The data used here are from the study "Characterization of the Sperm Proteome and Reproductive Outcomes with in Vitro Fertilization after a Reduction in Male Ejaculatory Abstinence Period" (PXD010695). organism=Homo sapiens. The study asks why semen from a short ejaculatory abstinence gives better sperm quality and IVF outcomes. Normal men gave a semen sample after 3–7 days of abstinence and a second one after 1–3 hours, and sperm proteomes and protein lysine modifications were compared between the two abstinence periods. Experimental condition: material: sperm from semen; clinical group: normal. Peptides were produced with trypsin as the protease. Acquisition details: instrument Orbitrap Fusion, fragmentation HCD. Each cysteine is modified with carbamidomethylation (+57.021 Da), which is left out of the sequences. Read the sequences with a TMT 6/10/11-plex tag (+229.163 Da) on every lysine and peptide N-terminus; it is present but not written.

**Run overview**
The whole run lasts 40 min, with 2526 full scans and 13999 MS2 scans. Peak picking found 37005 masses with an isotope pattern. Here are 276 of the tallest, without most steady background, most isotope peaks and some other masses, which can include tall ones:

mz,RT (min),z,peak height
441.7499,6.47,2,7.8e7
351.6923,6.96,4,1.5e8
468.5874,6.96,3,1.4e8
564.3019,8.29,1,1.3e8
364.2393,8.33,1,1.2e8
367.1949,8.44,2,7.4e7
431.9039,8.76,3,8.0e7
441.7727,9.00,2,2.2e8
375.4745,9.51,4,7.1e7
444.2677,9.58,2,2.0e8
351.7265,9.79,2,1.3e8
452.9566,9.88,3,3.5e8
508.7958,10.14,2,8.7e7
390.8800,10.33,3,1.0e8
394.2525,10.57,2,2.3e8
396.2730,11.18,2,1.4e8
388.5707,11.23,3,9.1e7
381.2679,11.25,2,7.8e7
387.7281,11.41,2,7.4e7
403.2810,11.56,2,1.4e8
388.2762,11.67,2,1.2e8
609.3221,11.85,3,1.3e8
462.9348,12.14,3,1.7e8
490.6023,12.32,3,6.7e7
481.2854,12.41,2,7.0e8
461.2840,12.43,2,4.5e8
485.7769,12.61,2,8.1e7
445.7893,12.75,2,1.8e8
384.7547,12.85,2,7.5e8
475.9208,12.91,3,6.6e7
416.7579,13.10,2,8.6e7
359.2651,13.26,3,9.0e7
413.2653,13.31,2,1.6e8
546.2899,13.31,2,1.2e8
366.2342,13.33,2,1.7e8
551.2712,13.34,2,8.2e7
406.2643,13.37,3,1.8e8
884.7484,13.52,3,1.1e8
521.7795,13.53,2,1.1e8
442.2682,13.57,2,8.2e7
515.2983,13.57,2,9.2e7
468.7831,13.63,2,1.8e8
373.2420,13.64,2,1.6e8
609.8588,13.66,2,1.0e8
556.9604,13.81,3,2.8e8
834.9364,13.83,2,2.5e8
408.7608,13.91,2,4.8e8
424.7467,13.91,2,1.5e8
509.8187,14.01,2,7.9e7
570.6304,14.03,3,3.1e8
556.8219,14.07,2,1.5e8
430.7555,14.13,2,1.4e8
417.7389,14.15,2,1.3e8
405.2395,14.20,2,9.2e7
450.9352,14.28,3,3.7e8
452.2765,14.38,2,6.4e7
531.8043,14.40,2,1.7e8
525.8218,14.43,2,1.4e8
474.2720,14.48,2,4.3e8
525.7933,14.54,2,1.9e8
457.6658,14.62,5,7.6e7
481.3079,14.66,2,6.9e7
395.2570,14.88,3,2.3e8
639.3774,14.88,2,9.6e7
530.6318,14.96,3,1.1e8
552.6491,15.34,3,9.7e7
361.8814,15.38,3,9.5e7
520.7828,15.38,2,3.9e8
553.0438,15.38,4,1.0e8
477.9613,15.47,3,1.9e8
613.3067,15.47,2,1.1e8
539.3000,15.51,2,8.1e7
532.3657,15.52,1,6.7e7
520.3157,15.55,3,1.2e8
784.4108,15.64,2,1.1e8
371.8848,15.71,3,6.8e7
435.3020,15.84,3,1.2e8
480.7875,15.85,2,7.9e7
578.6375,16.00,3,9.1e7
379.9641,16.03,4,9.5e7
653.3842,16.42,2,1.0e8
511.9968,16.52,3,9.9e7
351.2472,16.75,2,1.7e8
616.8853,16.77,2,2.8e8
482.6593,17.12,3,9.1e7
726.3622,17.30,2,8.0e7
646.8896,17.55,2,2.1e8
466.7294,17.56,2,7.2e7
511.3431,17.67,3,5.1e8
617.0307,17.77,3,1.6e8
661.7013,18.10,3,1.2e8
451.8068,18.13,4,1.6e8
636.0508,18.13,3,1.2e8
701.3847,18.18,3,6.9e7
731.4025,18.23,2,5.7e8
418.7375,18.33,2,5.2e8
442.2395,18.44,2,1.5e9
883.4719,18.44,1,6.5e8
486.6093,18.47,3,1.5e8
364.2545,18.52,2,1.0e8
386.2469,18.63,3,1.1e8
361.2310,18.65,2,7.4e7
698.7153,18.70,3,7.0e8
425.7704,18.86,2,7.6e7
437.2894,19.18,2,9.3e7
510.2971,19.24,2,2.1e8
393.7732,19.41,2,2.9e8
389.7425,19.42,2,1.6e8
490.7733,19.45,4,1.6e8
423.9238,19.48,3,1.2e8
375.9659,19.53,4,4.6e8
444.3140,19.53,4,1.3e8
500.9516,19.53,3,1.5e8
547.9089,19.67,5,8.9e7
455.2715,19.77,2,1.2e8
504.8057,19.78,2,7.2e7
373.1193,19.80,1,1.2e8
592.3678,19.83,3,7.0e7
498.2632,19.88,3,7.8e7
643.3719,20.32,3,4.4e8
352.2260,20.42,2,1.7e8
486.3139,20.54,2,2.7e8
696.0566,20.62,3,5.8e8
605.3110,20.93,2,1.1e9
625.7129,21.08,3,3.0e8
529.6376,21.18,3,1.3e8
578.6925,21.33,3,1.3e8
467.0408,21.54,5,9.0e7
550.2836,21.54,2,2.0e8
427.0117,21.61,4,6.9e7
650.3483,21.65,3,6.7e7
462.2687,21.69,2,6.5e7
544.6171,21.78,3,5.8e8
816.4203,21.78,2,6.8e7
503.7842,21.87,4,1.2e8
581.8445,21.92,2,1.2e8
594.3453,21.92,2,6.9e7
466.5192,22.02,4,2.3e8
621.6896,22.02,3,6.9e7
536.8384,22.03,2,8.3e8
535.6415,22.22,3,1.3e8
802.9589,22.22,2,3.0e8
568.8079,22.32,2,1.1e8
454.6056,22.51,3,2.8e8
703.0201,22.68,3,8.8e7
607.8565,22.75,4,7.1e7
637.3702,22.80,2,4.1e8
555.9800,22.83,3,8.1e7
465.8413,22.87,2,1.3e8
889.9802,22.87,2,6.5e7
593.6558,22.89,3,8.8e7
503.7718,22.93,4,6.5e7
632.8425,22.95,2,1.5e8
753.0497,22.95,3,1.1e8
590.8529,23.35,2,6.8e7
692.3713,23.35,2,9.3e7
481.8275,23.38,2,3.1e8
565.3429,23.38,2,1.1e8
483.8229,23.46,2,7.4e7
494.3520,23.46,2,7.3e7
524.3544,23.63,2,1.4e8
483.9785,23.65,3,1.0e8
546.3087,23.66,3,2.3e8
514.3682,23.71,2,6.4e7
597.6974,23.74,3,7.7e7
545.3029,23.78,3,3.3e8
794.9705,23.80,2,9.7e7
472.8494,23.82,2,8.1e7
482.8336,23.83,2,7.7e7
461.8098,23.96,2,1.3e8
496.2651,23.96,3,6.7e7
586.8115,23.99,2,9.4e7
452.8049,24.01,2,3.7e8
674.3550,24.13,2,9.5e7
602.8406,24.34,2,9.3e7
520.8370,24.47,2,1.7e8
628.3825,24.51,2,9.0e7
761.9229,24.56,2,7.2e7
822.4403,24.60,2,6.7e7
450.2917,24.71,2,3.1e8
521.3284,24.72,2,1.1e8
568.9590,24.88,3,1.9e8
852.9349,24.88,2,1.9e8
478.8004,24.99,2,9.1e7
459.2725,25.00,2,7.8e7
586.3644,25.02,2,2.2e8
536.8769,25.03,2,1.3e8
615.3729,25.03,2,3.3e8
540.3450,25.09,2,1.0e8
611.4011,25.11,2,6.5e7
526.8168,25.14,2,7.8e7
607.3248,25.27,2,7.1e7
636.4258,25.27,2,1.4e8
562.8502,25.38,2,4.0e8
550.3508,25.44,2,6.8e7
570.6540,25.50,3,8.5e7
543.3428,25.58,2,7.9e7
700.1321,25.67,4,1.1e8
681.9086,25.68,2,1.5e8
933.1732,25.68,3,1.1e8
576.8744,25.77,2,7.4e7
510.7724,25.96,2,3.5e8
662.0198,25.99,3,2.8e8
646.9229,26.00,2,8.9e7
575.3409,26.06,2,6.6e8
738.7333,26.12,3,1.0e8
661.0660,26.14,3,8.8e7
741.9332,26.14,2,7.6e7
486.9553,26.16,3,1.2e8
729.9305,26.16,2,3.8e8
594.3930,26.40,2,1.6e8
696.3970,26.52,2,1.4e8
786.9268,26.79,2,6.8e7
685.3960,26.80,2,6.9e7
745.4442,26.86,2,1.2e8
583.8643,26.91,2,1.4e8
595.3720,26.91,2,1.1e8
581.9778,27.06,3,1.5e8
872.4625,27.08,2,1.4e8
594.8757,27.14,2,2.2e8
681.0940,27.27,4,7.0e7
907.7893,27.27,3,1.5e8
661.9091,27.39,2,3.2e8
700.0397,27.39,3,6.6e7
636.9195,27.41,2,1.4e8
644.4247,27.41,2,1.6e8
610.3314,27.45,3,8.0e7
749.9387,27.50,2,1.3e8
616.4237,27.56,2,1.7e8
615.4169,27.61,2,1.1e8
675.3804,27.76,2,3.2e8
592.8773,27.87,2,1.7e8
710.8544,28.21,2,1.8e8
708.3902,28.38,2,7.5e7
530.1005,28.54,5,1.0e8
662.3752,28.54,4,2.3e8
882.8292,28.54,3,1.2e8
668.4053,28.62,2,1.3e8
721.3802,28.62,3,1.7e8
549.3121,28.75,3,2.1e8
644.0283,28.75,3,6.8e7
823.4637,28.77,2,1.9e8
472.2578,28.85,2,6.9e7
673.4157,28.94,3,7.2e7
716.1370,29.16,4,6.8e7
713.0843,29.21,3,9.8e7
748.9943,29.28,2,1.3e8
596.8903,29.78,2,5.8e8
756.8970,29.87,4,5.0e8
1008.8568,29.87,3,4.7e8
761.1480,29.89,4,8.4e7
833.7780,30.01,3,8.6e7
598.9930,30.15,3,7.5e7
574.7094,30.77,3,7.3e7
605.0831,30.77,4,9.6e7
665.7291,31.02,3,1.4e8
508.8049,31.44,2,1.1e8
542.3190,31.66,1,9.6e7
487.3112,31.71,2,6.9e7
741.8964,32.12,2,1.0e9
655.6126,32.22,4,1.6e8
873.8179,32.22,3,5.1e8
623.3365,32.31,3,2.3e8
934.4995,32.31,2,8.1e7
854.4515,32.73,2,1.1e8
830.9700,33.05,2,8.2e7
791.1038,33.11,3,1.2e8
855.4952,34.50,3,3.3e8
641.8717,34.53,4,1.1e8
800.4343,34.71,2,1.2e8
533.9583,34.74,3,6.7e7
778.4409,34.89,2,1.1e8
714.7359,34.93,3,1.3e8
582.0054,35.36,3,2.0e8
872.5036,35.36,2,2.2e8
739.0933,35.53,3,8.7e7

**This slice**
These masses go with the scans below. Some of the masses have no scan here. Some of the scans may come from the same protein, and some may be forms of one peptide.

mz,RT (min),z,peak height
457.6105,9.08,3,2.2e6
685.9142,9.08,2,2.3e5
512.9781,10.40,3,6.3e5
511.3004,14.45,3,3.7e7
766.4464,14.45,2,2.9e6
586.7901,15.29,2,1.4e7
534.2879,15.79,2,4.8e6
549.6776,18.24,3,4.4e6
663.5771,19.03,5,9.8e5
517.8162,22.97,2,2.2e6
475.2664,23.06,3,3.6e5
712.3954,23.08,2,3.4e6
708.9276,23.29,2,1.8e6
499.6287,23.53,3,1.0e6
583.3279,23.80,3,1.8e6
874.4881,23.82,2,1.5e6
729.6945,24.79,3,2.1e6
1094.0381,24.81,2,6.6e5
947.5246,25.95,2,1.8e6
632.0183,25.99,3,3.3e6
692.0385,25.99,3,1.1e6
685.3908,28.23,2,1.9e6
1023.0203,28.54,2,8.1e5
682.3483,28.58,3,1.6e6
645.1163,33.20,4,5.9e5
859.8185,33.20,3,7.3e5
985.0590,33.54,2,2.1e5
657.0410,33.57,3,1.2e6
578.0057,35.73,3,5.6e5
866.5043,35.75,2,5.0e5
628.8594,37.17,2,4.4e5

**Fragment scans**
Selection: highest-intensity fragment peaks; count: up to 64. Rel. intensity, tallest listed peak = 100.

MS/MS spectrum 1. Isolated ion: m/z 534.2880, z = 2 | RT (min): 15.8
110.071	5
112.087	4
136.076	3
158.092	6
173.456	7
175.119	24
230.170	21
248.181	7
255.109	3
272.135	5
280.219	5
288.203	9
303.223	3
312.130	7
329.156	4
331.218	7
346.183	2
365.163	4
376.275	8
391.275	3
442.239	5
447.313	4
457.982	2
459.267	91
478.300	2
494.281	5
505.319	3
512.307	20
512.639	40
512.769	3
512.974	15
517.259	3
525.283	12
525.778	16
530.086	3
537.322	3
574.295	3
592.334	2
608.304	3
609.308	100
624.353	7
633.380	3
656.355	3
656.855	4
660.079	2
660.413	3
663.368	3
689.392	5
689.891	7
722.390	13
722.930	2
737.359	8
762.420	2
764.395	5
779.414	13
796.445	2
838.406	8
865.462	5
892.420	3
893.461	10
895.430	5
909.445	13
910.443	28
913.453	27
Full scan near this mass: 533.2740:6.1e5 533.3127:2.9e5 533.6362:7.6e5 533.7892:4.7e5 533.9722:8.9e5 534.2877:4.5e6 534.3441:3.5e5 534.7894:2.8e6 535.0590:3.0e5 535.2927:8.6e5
Assignments:
- 175.119: y1
- 346.183: y3
- 459.267: y4
- 574.295: y5
- 737.359: y6
- 331.218: b1
- 494.281: b2
- 609.308: b3
- 722.390: b4
- 779.414: b5
- 893.461: b6
- 158.092: y1-NH3
- 272.135: y2-NH3
- 329.156: y3-NH3
- 442.239: y4-NH3
- 303.223: a1
- 865.462: a6
- 525.283: prec-H2O 2+
- 525.778: prec-NH3 2+
- 112.087: immonium R-NH3
- 136.076: immonium Y
- 230.170: cleaved tag
Hits:
1. TYDIGNR, probability 0.99
From: Regulator of G-protein signaling 22 (RGS22, Q8NE09)

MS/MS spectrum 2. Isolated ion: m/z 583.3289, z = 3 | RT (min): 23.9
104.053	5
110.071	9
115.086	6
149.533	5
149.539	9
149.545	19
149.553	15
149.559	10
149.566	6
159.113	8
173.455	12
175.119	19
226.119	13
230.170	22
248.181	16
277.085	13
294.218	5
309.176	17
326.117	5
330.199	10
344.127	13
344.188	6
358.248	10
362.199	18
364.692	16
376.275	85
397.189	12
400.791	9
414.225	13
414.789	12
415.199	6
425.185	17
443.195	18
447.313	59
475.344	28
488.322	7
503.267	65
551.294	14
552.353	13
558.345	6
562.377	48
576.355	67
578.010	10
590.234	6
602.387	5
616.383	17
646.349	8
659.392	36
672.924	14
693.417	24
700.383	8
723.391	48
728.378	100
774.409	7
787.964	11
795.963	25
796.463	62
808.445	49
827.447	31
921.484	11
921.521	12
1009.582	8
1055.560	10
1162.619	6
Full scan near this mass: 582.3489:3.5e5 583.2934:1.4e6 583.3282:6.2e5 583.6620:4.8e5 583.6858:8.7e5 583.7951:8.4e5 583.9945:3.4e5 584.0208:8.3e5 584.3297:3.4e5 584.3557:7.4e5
Assignments:
- 376.275: y1
- 475.344: y2
- 562.377: y3
- 693.417: y4
- 808.445: y5
- 921.521: y6
- 503.267: b3
- 728.378: b5
- 827.447: b6
- 1055.560: b8
- 700.383: a5
- 104.053: immonium M
- 230.170: cleaved tag
Hits:
1. GTDPQVIDMSVK, probability 0.99
From: Intermembrane lipid transfer protein VPS13A (VPS13A, Q96RL7)
Likely also present: KQIFQQLTER, 3+, precursor 583.69. Ions: y1 175.119, y5 646.349, y6 774.409, y7 921.484, y9 1162.619

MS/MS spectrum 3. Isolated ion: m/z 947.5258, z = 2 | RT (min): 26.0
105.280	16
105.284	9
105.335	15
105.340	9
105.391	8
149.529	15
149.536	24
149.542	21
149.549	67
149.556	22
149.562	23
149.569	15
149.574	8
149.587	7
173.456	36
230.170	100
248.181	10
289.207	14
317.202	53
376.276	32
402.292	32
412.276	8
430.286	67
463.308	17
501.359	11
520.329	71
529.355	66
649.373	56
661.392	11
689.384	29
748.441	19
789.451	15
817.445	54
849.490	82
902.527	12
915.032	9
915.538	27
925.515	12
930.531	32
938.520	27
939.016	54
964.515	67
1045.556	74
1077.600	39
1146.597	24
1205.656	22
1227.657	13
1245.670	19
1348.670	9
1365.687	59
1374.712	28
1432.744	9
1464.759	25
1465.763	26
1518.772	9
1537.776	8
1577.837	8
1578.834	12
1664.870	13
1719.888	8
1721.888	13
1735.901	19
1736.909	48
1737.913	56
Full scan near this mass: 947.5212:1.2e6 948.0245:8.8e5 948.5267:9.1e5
Assignments:
- 376.276: y1
- 463.308: y2
- 520.329: y3
- 649.373: y4
- 748.441: y5
- 849.490: y6
- 964.515: y7
- 1077.600: y8
- 1205.656: y9
- 1365.687: y10
- 1464.759: y11
- 1577.837: y12
- 317.202: b1
- 430.286: b2
- 529.355: b3
- 689.384: b4
- 817.445: b5
- 930.531: b6
- 1045.556: b7
- 1146.597: b8
- 1245.670: b9
- 1374.712: b10
- 1518.772: b12
- 1348.670: y10-NH3
- 412.276: b2-H2O
- 1227.657: b9-H2O
- 289.207: a1
- 402.292: a2
- 501.359: a3
- 661.392: a4
- 789.451: a5
- 902.527: a6
- 938.520: prec-H2O 2+
- 939.016: prec-NH3 2+
- 230.170: cleaved tag
- 1465.763: y11 iso1
- 1578.834: y12 iso1
Hits:
1. SIVCQIDTVEGSK, probability 0.99
From: Intermembrane lipid transfer protein VPS13A (VPS13A, Q96RL7)

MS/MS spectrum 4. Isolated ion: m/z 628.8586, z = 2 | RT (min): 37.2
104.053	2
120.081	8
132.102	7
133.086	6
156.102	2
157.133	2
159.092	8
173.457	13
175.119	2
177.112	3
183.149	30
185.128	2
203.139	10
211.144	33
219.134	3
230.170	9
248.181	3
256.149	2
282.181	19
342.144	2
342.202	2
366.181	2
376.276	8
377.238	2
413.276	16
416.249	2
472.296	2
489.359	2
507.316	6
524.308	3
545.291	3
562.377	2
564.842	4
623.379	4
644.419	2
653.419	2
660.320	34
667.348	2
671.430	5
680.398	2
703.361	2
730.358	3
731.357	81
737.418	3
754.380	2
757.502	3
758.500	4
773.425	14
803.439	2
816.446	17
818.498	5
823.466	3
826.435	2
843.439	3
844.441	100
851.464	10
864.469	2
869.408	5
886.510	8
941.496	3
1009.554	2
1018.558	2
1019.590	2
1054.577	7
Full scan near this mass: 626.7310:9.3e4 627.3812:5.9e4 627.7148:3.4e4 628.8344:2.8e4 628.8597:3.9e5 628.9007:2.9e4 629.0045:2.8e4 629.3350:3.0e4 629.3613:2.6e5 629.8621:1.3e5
Assignments:
- 132.102: y1
- 203.139: y2
- 413.276: y4
- 416.249: b1
- 545.291: b2
- 660.320: b3
- 731.357: b4
- 844.441: b5
- 941.496: b6
- 1054.577: b7
- 185.128: y2-H2O
- 826.435: b5-H2O
- 703.361: a4
- 816.446: a5
- 183.149: int IP-CO
- 211.144: int IP
- 282.181: int AIP
- 159.092: immonium W
- 230.170: cleaved tag
Hits:
1. WEDAIPLAL, probability 0.99
From: Leukotriene A-4 hydrolase (LTA4H, P09960)

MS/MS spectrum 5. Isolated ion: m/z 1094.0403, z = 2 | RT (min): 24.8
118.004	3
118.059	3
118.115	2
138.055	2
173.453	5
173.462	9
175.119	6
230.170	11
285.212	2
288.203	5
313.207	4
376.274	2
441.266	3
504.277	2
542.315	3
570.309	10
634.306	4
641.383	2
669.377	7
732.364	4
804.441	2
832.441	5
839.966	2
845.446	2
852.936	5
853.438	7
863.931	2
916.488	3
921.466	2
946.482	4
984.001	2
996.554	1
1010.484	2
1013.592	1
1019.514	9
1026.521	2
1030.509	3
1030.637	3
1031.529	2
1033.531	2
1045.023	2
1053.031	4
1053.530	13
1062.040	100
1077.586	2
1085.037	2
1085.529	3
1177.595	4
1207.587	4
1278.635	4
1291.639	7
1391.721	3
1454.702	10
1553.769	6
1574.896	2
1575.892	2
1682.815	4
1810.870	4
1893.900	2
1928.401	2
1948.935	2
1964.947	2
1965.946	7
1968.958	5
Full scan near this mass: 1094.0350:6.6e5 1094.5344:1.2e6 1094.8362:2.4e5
Assignments:
- 175.119: y1
- 288.203: y2
- 504.277: y4
- 732.364: y6
- 845.446: y7
- 916.488: y8
- 1177.595: y10
- 1291.639: y11
- 1454.702: y12
- 1553.769: y13
- 1682.815: y14
- 1810.870: y15
- 634.306: b3
- 1010.484: b6
- 441.266: b2-CH4SO
- 570.309: b3-CH4SO
- 669.377: b4-CH4SO
- 832.441: b5-CH4SO
- 946.482: b6-CH4SO
- 1207.587: b8-CH4SO
- 1278.635: b9-CH4SO
- 1391.721: b10-CH4SO
- 1062.040: prec-CH4SO 2+
- 1085.037: prec-H2O 2+
- 1085.529: prec-NH3 2+
- 230.170: cleaved tag
Hits:
1. M(+15.99)QEVYNFNAINNSEIR, probability 0.99
From: Leukotriene A-4 hydrolase (LTA4H, P09960)

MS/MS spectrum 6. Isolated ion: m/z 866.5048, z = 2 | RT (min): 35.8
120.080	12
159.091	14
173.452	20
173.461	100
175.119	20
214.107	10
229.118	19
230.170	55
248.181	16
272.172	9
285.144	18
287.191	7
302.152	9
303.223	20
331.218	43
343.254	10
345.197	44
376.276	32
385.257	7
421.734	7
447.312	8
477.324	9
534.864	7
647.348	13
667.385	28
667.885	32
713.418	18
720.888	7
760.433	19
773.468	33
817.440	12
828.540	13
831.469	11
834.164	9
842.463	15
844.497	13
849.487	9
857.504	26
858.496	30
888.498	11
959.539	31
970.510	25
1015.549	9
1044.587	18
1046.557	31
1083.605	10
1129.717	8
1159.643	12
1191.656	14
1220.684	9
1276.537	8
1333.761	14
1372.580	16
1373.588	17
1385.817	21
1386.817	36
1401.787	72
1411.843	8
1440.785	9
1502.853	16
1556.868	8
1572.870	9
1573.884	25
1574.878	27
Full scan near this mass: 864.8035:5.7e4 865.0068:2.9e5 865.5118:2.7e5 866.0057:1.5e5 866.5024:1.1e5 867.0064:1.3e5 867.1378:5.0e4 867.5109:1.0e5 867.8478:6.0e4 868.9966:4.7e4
Assignments:
- 175.119: y1
- 272.172: y2
- 385.257: y3
- 773.468: y6
- 888.498: y7
- 1044.587: y9
- 1191.656: y10
- 1401.787: y12
- 331.218: b1
- 959.539: b7
- 303.223: a1
- 857.504: prec-H2O 2+
- 120.080: immonium F
- 230.170: cleaved tag
Hits:
1. TPLFGVDFLQLPR, probability 0.99
From: GEM-interacting protein (GMIP, Q9P107)

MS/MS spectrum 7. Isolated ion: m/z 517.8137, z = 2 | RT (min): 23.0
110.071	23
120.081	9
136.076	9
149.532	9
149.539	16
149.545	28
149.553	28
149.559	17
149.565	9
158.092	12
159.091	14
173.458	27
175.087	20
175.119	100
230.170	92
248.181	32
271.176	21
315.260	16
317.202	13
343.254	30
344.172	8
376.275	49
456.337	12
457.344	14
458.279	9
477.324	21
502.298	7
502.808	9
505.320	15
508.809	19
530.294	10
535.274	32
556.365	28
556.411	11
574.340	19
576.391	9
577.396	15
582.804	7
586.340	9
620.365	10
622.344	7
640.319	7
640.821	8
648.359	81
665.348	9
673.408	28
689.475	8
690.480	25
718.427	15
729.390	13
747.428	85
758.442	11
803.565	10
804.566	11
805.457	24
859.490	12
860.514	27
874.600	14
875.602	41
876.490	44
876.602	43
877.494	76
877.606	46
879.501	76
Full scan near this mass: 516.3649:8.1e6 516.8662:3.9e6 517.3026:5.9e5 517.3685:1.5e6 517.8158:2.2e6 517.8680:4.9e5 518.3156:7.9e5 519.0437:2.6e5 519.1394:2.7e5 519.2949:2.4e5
Assignments:
- 175.119: y1
- 718.427: y6
- 317.202: b1
- 535.274: b3
- 648.359: b4
- 747.428: b5
- 860.514: b6
- 158.092: y1-NH3
- 271.176: y2-NH3
- 620.365: a4
- 508.809: prec-H2O 2+
- 230.170: cleaved tag
Hits:
1. SMSIVLR, probability 0.95
From: Intermembrane lipid transfer protein VPS13A (VPS13A, Q96RL7)

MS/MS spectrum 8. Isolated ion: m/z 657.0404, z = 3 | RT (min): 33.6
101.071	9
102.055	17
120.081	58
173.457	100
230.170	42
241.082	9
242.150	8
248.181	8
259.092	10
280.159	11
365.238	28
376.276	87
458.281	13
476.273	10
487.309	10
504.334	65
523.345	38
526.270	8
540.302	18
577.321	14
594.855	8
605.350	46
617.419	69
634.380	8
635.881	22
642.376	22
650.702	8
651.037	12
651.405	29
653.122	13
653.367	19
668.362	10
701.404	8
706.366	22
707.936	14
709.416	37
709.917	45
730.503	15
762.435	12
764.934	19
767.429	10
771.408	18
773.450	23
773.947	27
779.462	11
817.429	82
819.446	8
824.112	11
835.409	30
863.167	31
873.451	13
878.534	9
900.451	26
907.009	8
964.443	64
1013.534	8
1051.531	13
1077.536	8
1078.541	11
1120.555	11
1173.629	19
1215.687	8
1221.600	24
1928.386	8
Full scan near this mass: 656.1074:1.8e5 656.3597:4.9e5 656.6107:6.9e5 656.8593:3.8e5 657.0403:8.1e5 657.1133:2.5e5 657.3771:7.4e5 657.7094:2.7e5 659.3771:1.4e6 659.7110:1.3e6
Assignments:
- 376.276: y1
- 504.334: y2
- 617.419: y3
- 730.503: y4
- 458.281: b2
- 605.350: b3
- 817.429: b5
- 1051.531: b7
- 487.309: y2-NH3
- 1120.555: b8-H2O
- 1221.600: b9-H2O
- 651.037: prec-H2O 3+
- 101.071: immonium Q
- 102.055: immonium E
- 120.081: immonium F
- 230.170: cleaved tag
Hits:
1. VEFPDFSSTILQK, probability 0.99
From: Zinc finger and BTB domain-containing protein 43 (ZBTB43, O43298)

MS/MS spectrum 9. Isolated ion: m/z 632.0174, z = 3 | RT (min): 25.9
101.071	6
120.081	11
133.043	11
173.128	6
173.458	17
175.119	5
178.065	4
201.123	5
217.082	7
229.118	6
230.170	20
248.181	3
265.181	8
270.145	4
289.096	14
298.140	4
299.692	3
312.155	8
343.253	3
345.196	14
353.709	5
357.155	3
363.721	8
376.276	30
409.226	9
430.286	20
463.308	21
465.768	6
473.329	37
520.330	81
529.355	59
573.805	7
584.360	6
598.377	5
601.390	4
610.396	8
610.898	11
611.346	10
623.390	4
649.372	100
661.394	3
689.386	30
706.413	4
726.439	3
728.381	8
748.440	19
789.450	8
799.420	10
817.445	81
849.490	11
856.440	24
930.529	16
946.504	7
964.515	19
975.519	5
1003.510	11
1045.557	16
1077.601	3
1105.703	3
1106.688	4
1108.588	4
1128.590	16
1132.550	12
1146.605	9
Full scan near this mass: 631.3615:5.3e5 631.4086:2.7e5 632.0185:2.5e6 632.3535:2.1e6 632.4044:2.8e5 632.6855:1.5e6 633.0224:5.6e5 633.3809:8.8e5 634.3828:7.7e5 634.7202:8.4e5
The same neutral mass as scan 3, in a different charge state and at about the same time. The peaks in common include that scan's y1, y2, y3, y4, y5, y6, y7 and y8.
Assignments:
- 376.276: y1
- 463.308: y2
- 520.330: y3
- 649.372: y4
- 748.440: y5
- 849.490: y6
- 964.515: y7
- 1077.601: y8
- 430.286: b2
- 529.355: b3
- 689.386: b4
- 817.445: b5
- 930.529: b6
- 1045.557: b7
- 1146.605: b8
- 946.504: y7-H2O
- 1128.590: b8-H2O
- 661.394: a4
- 789.450: a5
- 173.128: int TV-CO
- 201.123: int TV
- 217.082: int DT
- 229.118: int ID
- 289.096: int CQ
- 101.071: immonium Q
- 133.043: immonium C(cam)
- 230.170: cleaved tag
Hits:
1. SIVCQIDTVEGSK, probability 0.99
From: Intermembrane lipid transfer protein VPS13A (VPS13A, Q96RL7)

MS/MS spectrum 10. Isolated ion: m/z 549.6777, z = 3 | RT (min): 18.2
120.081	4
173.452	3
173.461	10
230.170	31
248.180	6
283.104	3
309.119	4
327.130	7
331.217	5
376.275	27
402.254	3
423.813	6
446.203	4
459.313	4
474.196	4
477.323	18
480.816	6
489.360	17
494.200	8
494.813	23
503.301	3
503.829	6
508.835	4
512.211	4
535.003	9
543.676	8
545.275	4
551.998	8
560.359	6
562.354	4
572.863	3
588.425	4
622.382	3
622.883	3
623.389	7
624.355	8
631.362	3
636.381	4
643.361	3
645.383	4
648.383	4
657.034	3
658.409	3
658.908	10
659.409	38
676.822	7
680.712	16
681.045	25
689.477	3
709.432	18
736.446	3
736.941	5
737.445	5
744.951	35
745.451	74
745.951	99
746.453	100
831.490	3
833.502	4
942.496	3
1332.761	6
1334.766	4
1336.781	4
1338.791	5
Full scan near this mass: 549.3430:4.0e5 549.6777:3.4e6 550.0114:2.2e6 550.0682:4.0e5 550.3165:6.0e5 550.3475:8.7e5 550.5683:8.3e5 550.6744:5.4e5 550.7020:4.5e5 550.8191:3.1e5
Assignments:
- 376.275: y1
- 562.354: y2
- 659.409: y3
- 508.835: y4 2+
- 572.863: y5 2+
- 623.389: y6 2+
- 658.908: y7 2+
- 331.217: b1
- 402.254: b2
- 503.301: b3
- 631.362: b4
- 494.813: b5 2+
- 636.381: b7 2+
- 543.676: prec-H2O 3+
- 230.170: cleaved tag
Hits:
1. TATQKPWK, probability 0.99
From: Regulator of G-protein signaling 22 (RGS22, Q8NE09)

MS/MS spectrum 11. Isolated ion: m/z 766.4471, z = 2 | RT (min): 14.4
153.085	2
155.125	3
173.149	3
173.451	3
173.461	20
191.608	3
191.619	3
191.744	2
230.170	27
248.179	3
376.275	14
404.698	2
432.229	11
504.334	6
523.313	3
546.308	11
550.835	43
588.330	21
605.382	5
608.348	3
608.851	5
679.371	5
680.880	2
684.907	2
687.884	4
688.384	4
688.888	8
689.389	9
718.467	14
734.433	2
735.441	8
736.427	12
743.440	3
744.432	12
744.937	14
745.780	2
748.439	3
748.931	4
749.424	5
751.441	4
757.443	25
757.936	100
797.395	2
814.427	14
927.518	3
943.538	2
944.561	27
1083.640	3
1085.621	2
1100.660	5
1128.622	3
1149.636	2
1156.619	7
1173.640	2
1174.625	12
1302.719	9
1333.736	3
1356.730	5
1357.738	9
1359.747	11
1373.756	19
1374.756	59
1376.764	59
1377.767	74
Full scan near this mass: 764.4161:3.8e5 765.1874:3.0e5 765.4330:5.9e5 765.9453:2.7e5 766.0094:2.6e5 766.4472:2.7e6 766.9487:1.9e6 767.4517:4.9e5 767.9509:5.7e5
Assignments:
- 376.275: y1
- 504.334: y3
- 605.382: y4
- 718.467: y5
- 944.561: y7
- 1100.660: y8
- 550.835: y8 2+
- 608.348: y9 2+
- 432.229: b2
- 588.330: b3
- 814.427: b5
- 927.518: b6
- 1156.619: b9
- 1083.640: y8-NH3
- 797.395: b5-NH3
- 1128.622: a9
- 757.443: prec-H2O 2+
- 757.936: prec-NH3 2+
- 230.170: cleaved tag
Hits:
1. SDRPELTGAK, probability 0.99
From: Electron transfer flavoprotein subunit alpha, mitochondrial (ETFA, P13804)

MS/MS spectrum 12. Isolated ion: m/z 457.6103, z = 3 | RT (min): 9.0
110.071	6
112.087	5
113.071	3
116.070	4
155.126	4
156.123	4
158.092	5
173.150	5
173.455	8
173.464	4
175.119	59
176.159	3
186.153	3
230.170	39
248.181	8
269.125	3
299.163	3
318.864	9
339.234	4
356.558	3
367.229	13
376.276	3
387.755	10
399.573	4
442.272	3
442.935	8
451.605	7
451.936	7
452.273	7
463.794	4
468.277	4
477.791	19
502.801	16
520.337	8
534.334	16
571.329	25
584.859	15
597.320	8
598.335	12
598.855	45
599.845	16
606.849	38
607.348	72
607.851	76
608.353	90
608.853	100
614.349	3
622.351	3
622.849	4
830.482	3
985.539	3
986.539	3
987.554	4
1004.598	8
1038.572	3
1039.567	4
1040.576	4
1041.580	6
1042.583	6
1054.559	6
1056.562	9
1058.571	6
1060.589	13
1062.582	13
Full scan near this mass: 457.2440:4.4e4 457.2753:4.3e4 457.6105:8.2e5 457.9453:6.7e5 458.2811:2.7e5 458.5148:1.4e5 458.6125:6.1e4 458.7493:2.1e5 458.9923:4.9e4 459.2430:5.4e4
Assignments:
- 175.119: y1
- 387.755: y4 2+
- 452.273: y5 2+
- 1004.598: y6
- 502.801: y6 2+
- 367.229: b1
- 468.277: b2
- 597.320: b3
- 299.163: b3 2+
- 477.791: b4 2+
- 534.334: b5 2+
- 598.855: b6 2+
- 158.092: y1-NH3
- 339.234: a1
- 451.605: prec-H2O 3+
- 451.936: prec-NH3 3+
- 110.071: immonium H
- 112.087: immonium R-NH3
- 230.170: cleaved tag
Hits:
1. HTEKLER, probability 0.99
From: Intermembrane lipid transfer protein VPS13A (VPS13A, Q96RL7)

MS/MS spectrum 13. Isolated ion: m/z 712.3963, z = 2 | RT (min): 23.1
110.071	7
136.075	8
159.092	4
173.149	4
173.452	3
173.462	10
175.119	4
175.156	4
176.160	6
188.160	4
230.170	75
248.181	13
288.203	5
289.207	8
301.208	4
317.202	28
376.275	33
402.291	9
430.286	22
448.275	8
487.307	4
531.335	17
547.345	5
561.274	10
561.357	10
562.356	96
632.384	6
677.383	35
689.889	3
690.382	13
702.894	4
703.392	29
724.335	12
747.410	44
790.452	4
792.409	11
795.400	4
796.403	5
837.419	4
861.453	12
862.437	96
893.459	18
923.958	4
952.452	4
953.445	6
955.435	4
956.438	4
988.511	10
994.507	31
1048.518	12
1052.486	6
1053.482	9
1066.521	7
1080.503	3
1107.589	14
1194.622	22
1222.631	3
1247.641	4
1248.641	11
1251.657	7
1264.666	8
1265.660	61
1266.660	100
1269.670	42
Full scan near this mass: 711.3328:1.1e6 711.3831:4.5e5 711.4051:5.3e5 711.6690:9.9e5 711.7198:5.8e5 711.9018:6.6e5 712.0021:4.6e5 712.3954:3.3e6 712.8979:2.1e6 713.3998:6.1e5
Assignments:
- 376.275: y1
- 562.356: y2
- 677.383: y3
- 792.409: y4
- 893.459: y5
- 994.507: y6
- 1107.589: y7
- 317.202: b1
- 430.286: b2
- 531.335: b3
- 632.384: b4
- 747.410: b5
- 862.437: b6
- 1048.518: b7
- 289.207: a1
- 402.291: a2
- 703.392: prec-H2O 2+
- 159.092: immonium W
- 230.170: cleaved tag
Hits:
1. SITTDDWK, probability 0.99
From: Leukotriene A-4 hydrolase (LTA4H, P09960)
Likely also present: TDDYLDQPCYETINR, 3+, precursor 711.33. Ions: y1 175.119, b3 561.274, b4 724.335, y6 795.400, b5 837.419, b6 952.452, y7 955.435, y8 1052.486, b7 1080.503

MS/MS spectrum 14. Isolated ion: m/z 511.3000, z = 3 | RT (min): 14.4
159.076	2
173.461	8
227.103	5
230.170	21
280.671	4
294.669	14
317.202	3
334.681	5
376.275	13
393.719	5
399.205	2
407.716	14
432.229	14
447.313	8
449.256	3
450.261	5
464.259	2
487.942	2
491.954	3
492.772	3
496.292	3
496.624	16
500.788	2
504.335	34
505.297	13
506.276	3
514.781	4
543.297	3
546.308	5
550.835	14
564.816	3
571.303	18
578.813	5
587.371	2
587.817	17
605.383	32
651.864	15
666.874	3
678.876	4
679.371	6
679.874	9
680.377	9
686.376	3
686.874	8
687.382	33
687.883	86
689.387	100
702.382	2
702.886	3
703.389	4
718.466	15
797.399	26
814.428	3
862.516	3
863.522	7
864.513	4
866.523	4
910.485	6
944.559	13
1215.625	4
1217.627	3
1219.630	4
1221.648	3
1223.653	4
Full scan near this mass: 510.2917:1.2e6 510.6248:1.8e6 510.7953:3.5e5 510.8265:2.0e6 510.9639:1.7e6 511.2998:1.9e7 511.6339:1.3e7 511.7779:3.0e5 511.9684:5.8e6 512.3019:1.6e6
The same neutral mass as scan 11, at another charge and at about the same time. Recurring here: that scan's b2, b5, y1, y3, y4, y5, y7 and y8 2+.
Assignments:
- 376.275: y1
- 447.313: y2
- 504.335: y3
- 605.383: y4
- 718.466: y5
- 944.559: y7
- 550.835: y8 2+
- 317.202: b1
- 432.229: b2
- 294.669: b3 2+
- 814.428: b5
- 407.716: b5 2+
- 464.259: b6 2+
- 514.781: b7 2+
- 543.297: b8 2+
- 578.813: b9 2+
- 587.371: y4-H2O
- 571.303: b3-NH3
- 334.681: b4-NH3 2+
- 797.399: b5-NH3
- 399.205: b5-NH3 2+
- 910.485: b6-NH3
- 505.297: prec-H2O 3+
- 230.170: cleaved tag
Hits:
1. SDRPELTGAK, probability 0.99
From: Electron transfer flavoprotein subunit alpha, mitochondrial (ETFA, P13804)

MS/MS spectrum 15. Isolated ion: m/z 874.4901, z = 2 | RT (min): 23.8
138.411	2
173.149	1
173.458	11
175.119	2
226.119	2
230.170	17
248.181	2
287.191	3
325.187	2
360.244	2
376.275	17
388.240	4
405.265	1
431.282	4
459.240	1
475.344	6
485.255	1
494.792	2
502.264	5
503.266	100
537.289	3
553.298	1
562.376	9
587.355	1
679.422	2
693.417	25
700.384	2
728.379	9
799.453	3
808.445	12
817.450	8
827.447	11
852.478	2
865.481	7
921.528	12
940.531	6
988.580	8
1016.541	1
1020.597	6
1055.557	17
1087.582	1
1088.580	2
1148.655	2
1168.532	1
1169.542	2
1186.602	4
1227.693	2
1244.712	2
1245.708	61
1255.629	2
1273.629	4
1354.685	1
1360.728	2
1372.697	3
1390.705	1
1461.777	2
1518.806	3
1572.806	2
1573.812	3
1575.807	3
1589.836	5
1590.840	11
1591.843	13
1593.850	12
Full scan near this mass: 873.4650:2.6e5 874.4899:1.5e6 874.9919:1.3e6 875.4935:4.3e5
Same neutral mass as scan 2, at another charge and at about the same time. Recurring here: that scan's b6, b8, y1, y2, y3, y4, y5 and y6.
Assignments:
- 376.275: y1
- 475.344: y2
- 562.376: y3
- 693.417: y4
- 808.445: y5
- 921.528: y6
- 1020.597: y7
- 1148.655: y8
- 1245.708: y9
- 1360.728: y10
- 1461.777: y11
- 287.191: b1
- 388.240: b2
- 503.266: b3
- 728.379: b5
- 827.447: b6
- 940.531: b7
- 1055.557: b8
- 1186.602: b9
- 1273.629: b10
- 1372.697: b11
- 1227.693: y9-H2O
- 485.255: b3-H2O
- 1255.629: b10-H2O
- 1354.685: b11-H2O
- 360.244: a2
- 700.384: a5
- 799.453: a6
- 865.481: prec-H2O 2+
- 226.119: int PQ
- 325.187: int PQV
- 553.298: int PQVID
- 230.170: cleaved tag
Hits:
1. GTDPQVIDMSVK, probability 0.99
From: Intermembrane lipid transfer protein VPS13A (VPS13A, Q96RL7)

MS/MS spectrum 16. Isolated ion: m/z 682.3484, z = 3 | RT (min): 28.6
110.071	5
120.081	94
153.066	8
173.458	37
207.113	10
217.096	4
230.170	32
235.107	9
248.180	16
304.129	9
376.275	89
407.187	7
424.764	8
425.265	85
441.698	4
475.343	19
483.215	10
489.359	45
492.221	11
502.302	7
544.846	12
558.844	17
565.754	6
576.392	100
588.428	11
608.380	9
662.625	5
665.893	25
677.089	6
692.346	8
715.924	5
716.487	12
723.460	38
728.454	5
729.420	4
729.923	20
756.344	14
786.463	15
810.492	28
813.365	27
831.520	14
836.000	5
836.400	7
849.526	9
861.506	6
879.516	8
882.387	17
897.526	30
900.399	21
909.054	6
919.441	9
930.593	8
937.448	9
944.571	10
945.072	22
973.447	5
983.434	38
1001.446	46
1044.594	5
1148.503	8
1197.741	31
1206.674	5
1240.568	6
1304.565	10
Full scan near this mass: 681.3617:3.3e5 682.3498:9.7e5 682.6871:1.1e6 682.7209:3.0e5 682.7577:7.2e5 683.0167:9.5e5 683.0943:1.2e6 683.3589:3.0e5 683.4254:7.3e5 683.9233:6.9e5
Assignments:
- 376.275: y1
- 489.359: y2
- 576.392: y3
- 723.460: y4
- 810.492: y5
- 897.526: y6
- 1044.594: y7
- 756.344: b4
- 813.365: b5
- 900.399: b6
- 1001.446: b7
- 1148.503: b8
- 879.516: y6-H2O
- 692.346: b4-CH4SO
- 836.400: b6-CH4SO
- 882.387: b6-H2O
- 937.448: b7-CH4SO
- 983.434: b7-H2O
- 1304.565: b10-H2O
- 973.447: a7
- 207.113: int FS-CO
- 217.096: int FS-H2O
- 235.107: int FS
- 120.081: immonium F
- 230.170: cleaved tag
Hits:
1. M(+15.99)YTDGSTFSSFSLK, probability 0.99
From: Intermembrane lipid transfer protein VPS13A (VPS13A, Q96RL7)
Likely also present: FKDPGLVDQLVK, 3+, precursor 682.76. Ions: y2 475.343, y3 588.428, y4 716.487, y5 831.520, b3 849.526, y9 1197.741

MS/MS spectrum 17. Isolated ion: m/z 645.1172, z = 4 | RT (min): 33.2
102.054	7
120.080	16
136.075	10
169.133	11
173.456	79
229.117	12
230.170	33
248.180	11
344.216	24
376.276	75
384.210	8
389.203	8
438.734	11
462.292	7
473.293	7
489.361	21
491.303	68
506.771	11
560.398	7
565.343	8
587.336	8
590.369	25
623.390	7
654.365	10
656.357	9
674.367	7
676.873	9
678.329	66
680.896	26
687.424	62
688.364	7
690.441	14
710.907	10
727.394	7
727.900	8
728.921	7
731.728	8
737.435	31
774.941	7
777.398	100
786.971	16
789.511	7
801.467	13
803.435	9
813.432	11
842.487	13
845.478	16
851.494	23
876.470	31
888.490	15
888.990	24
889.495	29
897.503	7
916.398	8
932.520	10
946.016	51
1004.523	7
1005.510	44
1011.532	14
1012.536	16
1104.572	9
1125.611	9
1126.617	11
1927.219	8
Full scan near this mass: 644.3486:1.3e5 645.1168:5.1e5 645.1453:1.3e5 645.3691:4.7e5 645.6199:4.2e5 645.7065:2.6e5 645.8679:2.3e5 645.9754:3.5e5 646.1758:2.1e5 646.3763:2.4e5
Assignments:
- 376.276: y1
- 491.303: y2
- 590.369: y3
- 687.424: y4
- 344.216: y4 2+
- 801.467: y5
- 680.896: y8 2+
- 737.435: y9 2+
- 786.971: y10 2+
- 851.494: y11 2+
- 678.329: b4
- 777.398: b5
- 876.470: b6
- 1005.510: b7
- 1104.572: b8
- 845.478: b11 2+
- 888.990: b12 2+
- 946.016: b13 2+
- 473.293: y2-H2O
- 728.921: y9-NH3 2+
- 842.487: y11-H2O 2+
- 229.117: int VE
- 674.367: int KDSN
- 102.054: immonium E
- 120.080: immonium F
- 230.170: cleaved tag
- 889.495: b12 2+ iso1
Hits:
1. FGEDVVEVIKDSNPVDK, probability 0.99
From: Dedicator of cytokinesis protein 7 (DOCK7, Q96N67)

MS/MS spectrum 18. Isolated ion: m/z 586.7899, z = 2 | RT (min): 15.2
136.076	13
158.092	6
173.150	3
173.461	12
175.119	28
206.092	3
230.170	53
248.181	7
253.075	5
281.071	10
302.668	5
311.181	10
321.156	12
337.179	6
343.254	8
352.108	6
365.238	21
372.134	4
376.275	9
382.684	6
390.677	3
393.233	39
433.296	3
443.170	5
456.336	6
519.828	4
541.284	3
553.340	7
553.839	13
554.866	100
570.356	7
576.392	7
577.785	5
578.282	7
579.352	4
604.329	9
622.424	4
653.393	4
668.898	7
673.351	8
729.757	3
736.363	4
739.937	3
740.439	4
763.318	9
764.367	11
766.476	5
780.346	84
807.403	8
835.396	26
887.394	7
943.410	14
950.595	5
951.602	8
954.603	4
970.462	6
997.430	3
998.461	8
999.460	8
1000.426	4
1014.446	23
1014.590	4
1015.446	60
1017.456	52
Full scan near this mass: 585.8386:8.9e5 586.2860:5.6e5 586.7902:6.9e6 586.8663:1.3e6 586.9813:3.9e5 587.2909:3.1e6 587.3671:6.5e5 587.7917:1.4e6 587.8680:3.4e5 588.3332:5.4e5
Assignments:
- 175.119: y1
- 780.346: y6
- 390.677: y6 2+
- 393.233: b1
- 604.329: b3
- 764.367: b4
- 835.396: b5
- 998.461: b6
- 158.092: y1-NH3
- 321.156: y2-NH3
- 763.318: y6-NH3
- 365.238: a1
- 736.363: a4
- 807.403: a5
- 970.462: a6
- 577.785: prec-H2O 2+
- 578.282: prec-NH3 2+
- 372.134: int PNC
- 443.170: int PNCA
- 136.076: immonium Y
- 230.170: cleaved tag
- 999.460: b6 iso1
Hits:
1. YPNCAYR, probability 0.95
From: Ribonuclease pancreatic (RNASE1, P07998)

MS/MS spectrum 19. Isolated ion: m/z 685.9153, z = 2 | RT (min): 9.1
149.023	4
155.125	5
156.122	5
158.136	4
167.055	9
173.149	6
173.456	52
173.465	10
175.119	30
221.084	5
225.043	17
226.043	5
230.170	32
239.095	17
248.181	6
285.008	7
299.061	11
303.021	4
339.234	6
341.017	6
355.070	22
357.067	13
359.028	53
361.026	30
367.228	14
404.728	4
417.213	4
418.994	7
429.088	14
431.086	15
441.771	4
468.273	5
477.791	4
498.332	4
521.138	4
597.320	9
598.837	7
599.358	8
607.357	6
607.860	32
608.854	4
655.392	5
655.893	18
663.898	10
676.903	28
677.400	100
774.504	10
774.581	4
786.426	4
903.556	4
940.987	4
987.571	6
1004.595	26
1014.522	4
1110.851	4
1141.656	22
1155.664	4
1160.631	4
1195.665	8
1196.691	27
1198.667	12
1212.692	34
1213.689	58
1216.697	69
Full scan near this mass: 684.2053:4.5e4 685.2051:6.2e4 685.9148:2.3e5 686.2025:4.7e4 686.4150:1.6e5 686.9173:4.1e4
The same neutral mass as scan 12, in a different charge state and at about the same time. The peaks in common include scan 12's b1, b2, b3, b4 2+, y1 and y6.
Assignments:
- 175.119: y1
- 774.504: y4
- 903.556: y5
- 1004.595: y6
- 367.228: b1
- 468.273: b2
- 597.320: b3
- 477.791: b4 2+
- 1196.691: b6
- 987.571: y6-NH3
- 339.234: a1
- 676.903: prec-H2O 2+
- 677.400: prec-NH3 2+
- 230.170: cleaved tag
Hits:
1. HTEKLER, probability 0.95
From: Intermembrane lipid transfer protein VPS13A (VPS13A, Q96RL7)

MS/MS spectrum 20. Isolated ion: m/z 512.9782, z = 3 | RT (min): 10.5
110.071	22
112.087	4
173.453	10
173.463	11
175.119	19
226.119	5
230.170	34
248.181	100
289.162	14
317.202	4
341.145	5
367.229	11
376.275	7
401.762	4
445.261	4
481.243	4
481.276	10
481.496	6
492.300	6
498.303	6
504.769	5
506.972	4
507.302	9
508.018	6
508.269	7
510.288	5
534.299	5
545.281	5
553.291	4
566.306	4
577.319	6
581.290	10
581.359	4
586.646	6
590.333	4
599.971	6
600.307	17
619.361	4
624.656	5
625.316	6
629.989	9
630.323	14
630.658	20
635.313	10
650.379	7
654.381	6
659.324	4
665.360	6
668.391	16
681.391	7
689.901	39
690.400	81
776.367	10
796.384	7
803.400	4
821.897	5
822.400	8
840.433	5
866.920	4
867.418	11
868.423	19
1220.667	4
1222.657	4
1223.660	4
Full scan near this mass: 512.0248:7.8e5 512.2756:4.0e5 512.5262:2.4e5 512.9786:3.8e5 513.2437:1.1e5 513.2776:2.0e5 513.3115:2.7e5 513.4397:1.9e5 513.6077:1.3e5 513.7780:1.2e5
Assignments: no assignments
Hits: unknown

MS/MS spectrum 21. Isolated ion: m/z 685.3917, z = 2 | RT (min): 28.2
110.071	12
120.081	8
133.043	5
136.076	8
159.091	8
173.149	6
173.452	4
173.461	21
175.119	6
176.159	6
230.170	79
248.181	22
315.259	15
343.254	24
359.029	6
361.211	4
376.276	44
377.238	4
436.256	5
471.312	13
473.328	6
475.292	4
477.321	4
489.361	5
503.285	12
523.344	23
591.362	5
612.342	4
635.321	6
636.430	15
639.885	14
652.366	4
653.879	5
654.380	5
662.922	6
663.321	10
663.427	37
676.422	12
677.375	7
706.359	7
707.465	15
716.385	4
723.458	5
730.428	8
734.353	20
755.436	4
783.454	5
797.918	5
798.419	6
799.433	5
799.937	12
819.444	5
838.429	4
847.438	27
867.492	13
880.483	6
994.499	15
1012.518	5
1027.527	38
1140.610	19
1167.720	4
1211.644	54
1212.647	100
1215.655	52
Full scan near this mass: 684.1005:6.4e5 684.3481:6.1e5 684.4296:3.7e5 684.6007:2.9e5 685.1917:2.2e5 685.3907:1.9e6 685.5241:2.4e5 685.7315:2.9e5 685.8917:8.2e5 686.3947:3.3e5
Assignments:
- 376.276: y1
- 523.344: y2
- 636.430: y3
- 707.465: y4
- 867.492: y5
- 1027.527: y6
- 343.254: b1
- 503.285: b2
- 663.321: b3
- 734.353: b4
- 847.438: b5
- 994.499: b6
- 315.259: a1
- 475.292: a2
- 635.321: a3
- 706.359: a4
- 819.444: a5
- 120.081: immonium F
- 133.043: immonium C(cam)
- 230.170: cleaved tag
Hits:
1. LCCALFK, probability 0.99
From: Kinesin-like protein KIF13A (KIF13A, Q9H1H9)

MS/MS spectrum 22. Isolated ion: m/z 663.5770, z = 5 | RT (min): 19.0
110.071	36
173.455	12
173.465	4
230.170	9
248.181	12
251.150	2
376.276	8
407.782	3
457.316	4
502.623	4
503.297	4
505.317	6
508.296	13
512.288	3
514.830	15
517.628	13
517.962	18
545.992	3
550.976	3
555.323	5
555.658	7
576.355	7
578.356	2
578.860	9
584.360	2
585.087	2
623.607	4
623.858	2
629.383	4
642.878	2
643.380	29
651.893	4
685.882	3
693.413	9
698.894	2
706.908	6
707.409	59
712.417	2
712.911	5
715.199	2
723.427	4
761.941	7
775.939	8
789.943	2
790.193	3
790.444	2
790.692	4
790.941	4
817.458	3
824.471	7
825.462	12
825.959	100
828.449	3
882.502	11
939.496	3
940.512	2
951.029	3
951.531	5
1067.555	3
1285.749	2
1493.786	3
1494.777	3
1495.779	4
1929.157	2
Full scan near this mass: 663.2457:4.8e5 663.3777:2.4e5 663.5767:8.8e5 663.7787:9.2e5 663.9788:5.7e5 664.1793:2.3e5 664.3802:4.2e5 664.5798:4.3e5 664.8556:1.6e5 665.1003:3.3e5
Assignments:
- 376.276: y1
- 505.317: y2
- 576.355: y3
- 723.427: y4
- 824.471: y5
- 939.496: y6
- 1067.555: y7
- 712.911: y8 2+
- 825.959: y10 2+
- 550.976: y10 3+
- 882.502: y11 2+
- 951.029: y12 2+
- 407.782: b3 2+
- 457.316: b4 2+
- 514.830: b5 2+
- 578.860: b6 2+
- 1285.749: b7
- 643.380: b7 2+
- 707.409: b8 2+
- 775.939: b9 2+
- 517.628: b9 3+
- 555.323: b10 3+
- 698.894: b8-NH3 2+
- 251.150: int HL
- 584.360: int PEK
- 712.417: int PEKQ
- 110.071: immonium H
- 230.170: cleaved tag
- 517.962: b9 3+ iso1
- 555.658: b10 3+ iso1
- 951.531: y12 2+ iso1
Hits:
1. QKVVDQEQHLPEKQDTFAEK, probability 0.99
From: Intermembrane lipid transfer protein VPS13A (VPS13A, Q96RL7)

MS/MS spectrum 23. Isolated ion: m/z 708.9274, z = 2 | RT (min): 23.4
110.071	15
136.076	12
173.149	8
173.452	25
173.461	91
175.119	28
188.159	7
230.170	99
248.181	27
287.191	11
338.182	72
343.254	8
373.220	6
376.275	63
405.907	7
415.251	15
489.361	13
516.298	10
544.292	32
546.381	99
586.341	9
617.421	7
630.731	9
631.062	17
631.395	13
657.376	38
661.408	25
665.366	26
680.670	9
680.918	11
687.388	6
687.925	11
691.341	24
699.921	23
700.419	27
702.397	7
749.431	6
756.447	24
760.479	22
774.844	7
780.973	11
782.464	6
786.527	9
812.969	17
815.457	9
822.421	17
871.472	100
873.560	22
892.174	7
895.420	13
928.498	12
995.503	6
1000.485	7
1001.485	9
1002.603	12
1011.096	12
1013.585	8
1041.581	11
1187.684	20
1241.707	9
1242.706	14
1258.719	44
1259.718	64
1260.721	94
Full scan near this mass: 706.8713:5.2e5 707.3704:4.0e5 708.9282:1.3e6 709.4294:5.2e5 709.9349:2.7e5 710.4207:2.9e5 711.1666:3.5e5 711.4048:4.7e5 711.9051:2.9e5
Assignments:
- 376.275: y1
- 489.361: y2
- 546.381: y3
- 661.408: y4
- 760.479: y5
- 873.560: y6
- 1002.603: y7
- 287.191: b1
- 415.251: b2
- 544.292: b3
- 657.376: b4
- 756.447: b5
- 871.472: b6
- 928.498: b7
- 1041.581: b8
- 516.298: a3
- 1013.585: a8
- 699.921: prec-H2O 2+
- 700.419: prec-NH3 2+
- 230.170: cleaved tag
Hits:
1. GQELVDGLK, probability 0.99
From: Piwi-like protein 1 (PIWIL1, Q96J94)

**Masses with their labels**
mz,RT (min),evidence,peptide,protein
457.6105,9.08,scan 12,HTEKLER,VPS13A
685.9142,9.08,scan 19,HTEKLER,VPS13A
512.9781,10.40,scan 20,unknown,-
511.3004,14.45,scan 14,SDRPELTGAK,ETFA
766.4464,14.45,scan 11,SDRPELTGAK,ETFA
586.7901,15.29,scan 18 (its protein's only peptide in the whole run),YPNCAYR,RNASE1 (rests on one peptide)
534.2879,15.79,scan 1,TYDIGNR,RGS22
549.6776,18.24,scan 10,TATQKPWK,RGS22
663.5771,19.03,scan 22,QKVVDQEQHLPEKQDTFAEK,VPS13A
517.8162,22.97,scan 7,SMSIVLR,VPS13A
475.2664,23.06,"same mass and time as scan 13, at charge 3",SITTDDWK,LTA4H
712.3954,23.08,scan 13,SITTDDWK,LTA4H
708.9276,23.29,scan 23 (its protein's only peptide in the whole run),GQELVDGLK,PIWIL1 (rests on one peptide)
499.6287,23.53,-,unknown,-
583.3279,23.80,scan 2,GTDPQVIDMSVK,VPS13A
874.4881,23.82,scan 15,GTDPQVIDMSVK,VPS13A
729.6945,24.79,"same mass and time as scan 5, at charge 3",M(+15.99)QEVYNFNAINNSEIR,LTA4H
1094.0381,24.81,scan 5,M(+15.99)QEVYNFNAINNSEIR,LTA4H
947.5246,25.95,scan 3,SIVCQIDTVEGSK,VPS13A
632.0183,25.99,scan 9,SIVCQIDTVEGSK,VPS13A
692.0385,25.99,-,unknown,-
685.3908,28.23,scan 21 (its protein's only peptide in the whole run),LCCALFK,KIF13A (rests on one peptide)
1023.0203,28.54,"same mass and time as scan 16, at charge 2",M(+15.99)YTDGSTFSSFSLK,VPS13A
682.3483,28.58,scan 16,M(+15.99)YTDGSTFSSFSLK,VPS13A
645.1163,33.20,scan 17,FGEDVVEVIKDSNPVDK,DOCK7
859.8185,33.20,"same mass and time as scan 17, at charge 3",FGEDVVEVIKDSNPVDK,DOCK7
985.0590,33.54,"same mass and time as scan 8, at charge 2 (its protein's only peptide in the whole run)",VEFPDFSSTILQK,ZBTB43 (rests on one peptide)
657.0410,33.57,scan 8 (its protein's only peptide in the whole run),VEFPDFSSTILQK,ZBTB43 (rests on one peptide)
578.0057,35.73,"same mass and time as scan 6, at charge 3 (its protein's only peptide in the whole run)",TPLFGVDFLQLPR,GMIP (rests on one peptide)
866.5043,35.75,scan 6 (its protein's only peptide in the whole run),TPLFGVDFLQLPR,GMIP (rests on one peptide)
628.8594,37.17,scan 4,WEDAIPLAL,LTA4H

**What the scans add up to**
- Scans 1 and 10: 2 peptides of Regulator of G-protein signaling 22 (RGS22, Q8NE09). These scans cover residues 406-412 and 584-591 of its 1264 residues.
- Scans 2, 3, 7, 9, 12, 15, 16, 19 and 22: 6 peptides of Intermembrane lipid transfer protein VPS13A (VPS13A, Q96RL7). These scans cover residues 123-142, 496-502, 1441-1454, 1636-1647, 1976-1988 and 2573-2579 of its 3174 residues.
- Scans 4, 5 and 13: 3 peptides of Leukotriene A-4 hydrolase (LTA4H, P09960). These scans cover residues 419-426, 521-536 and 548-556 of its 611 residues.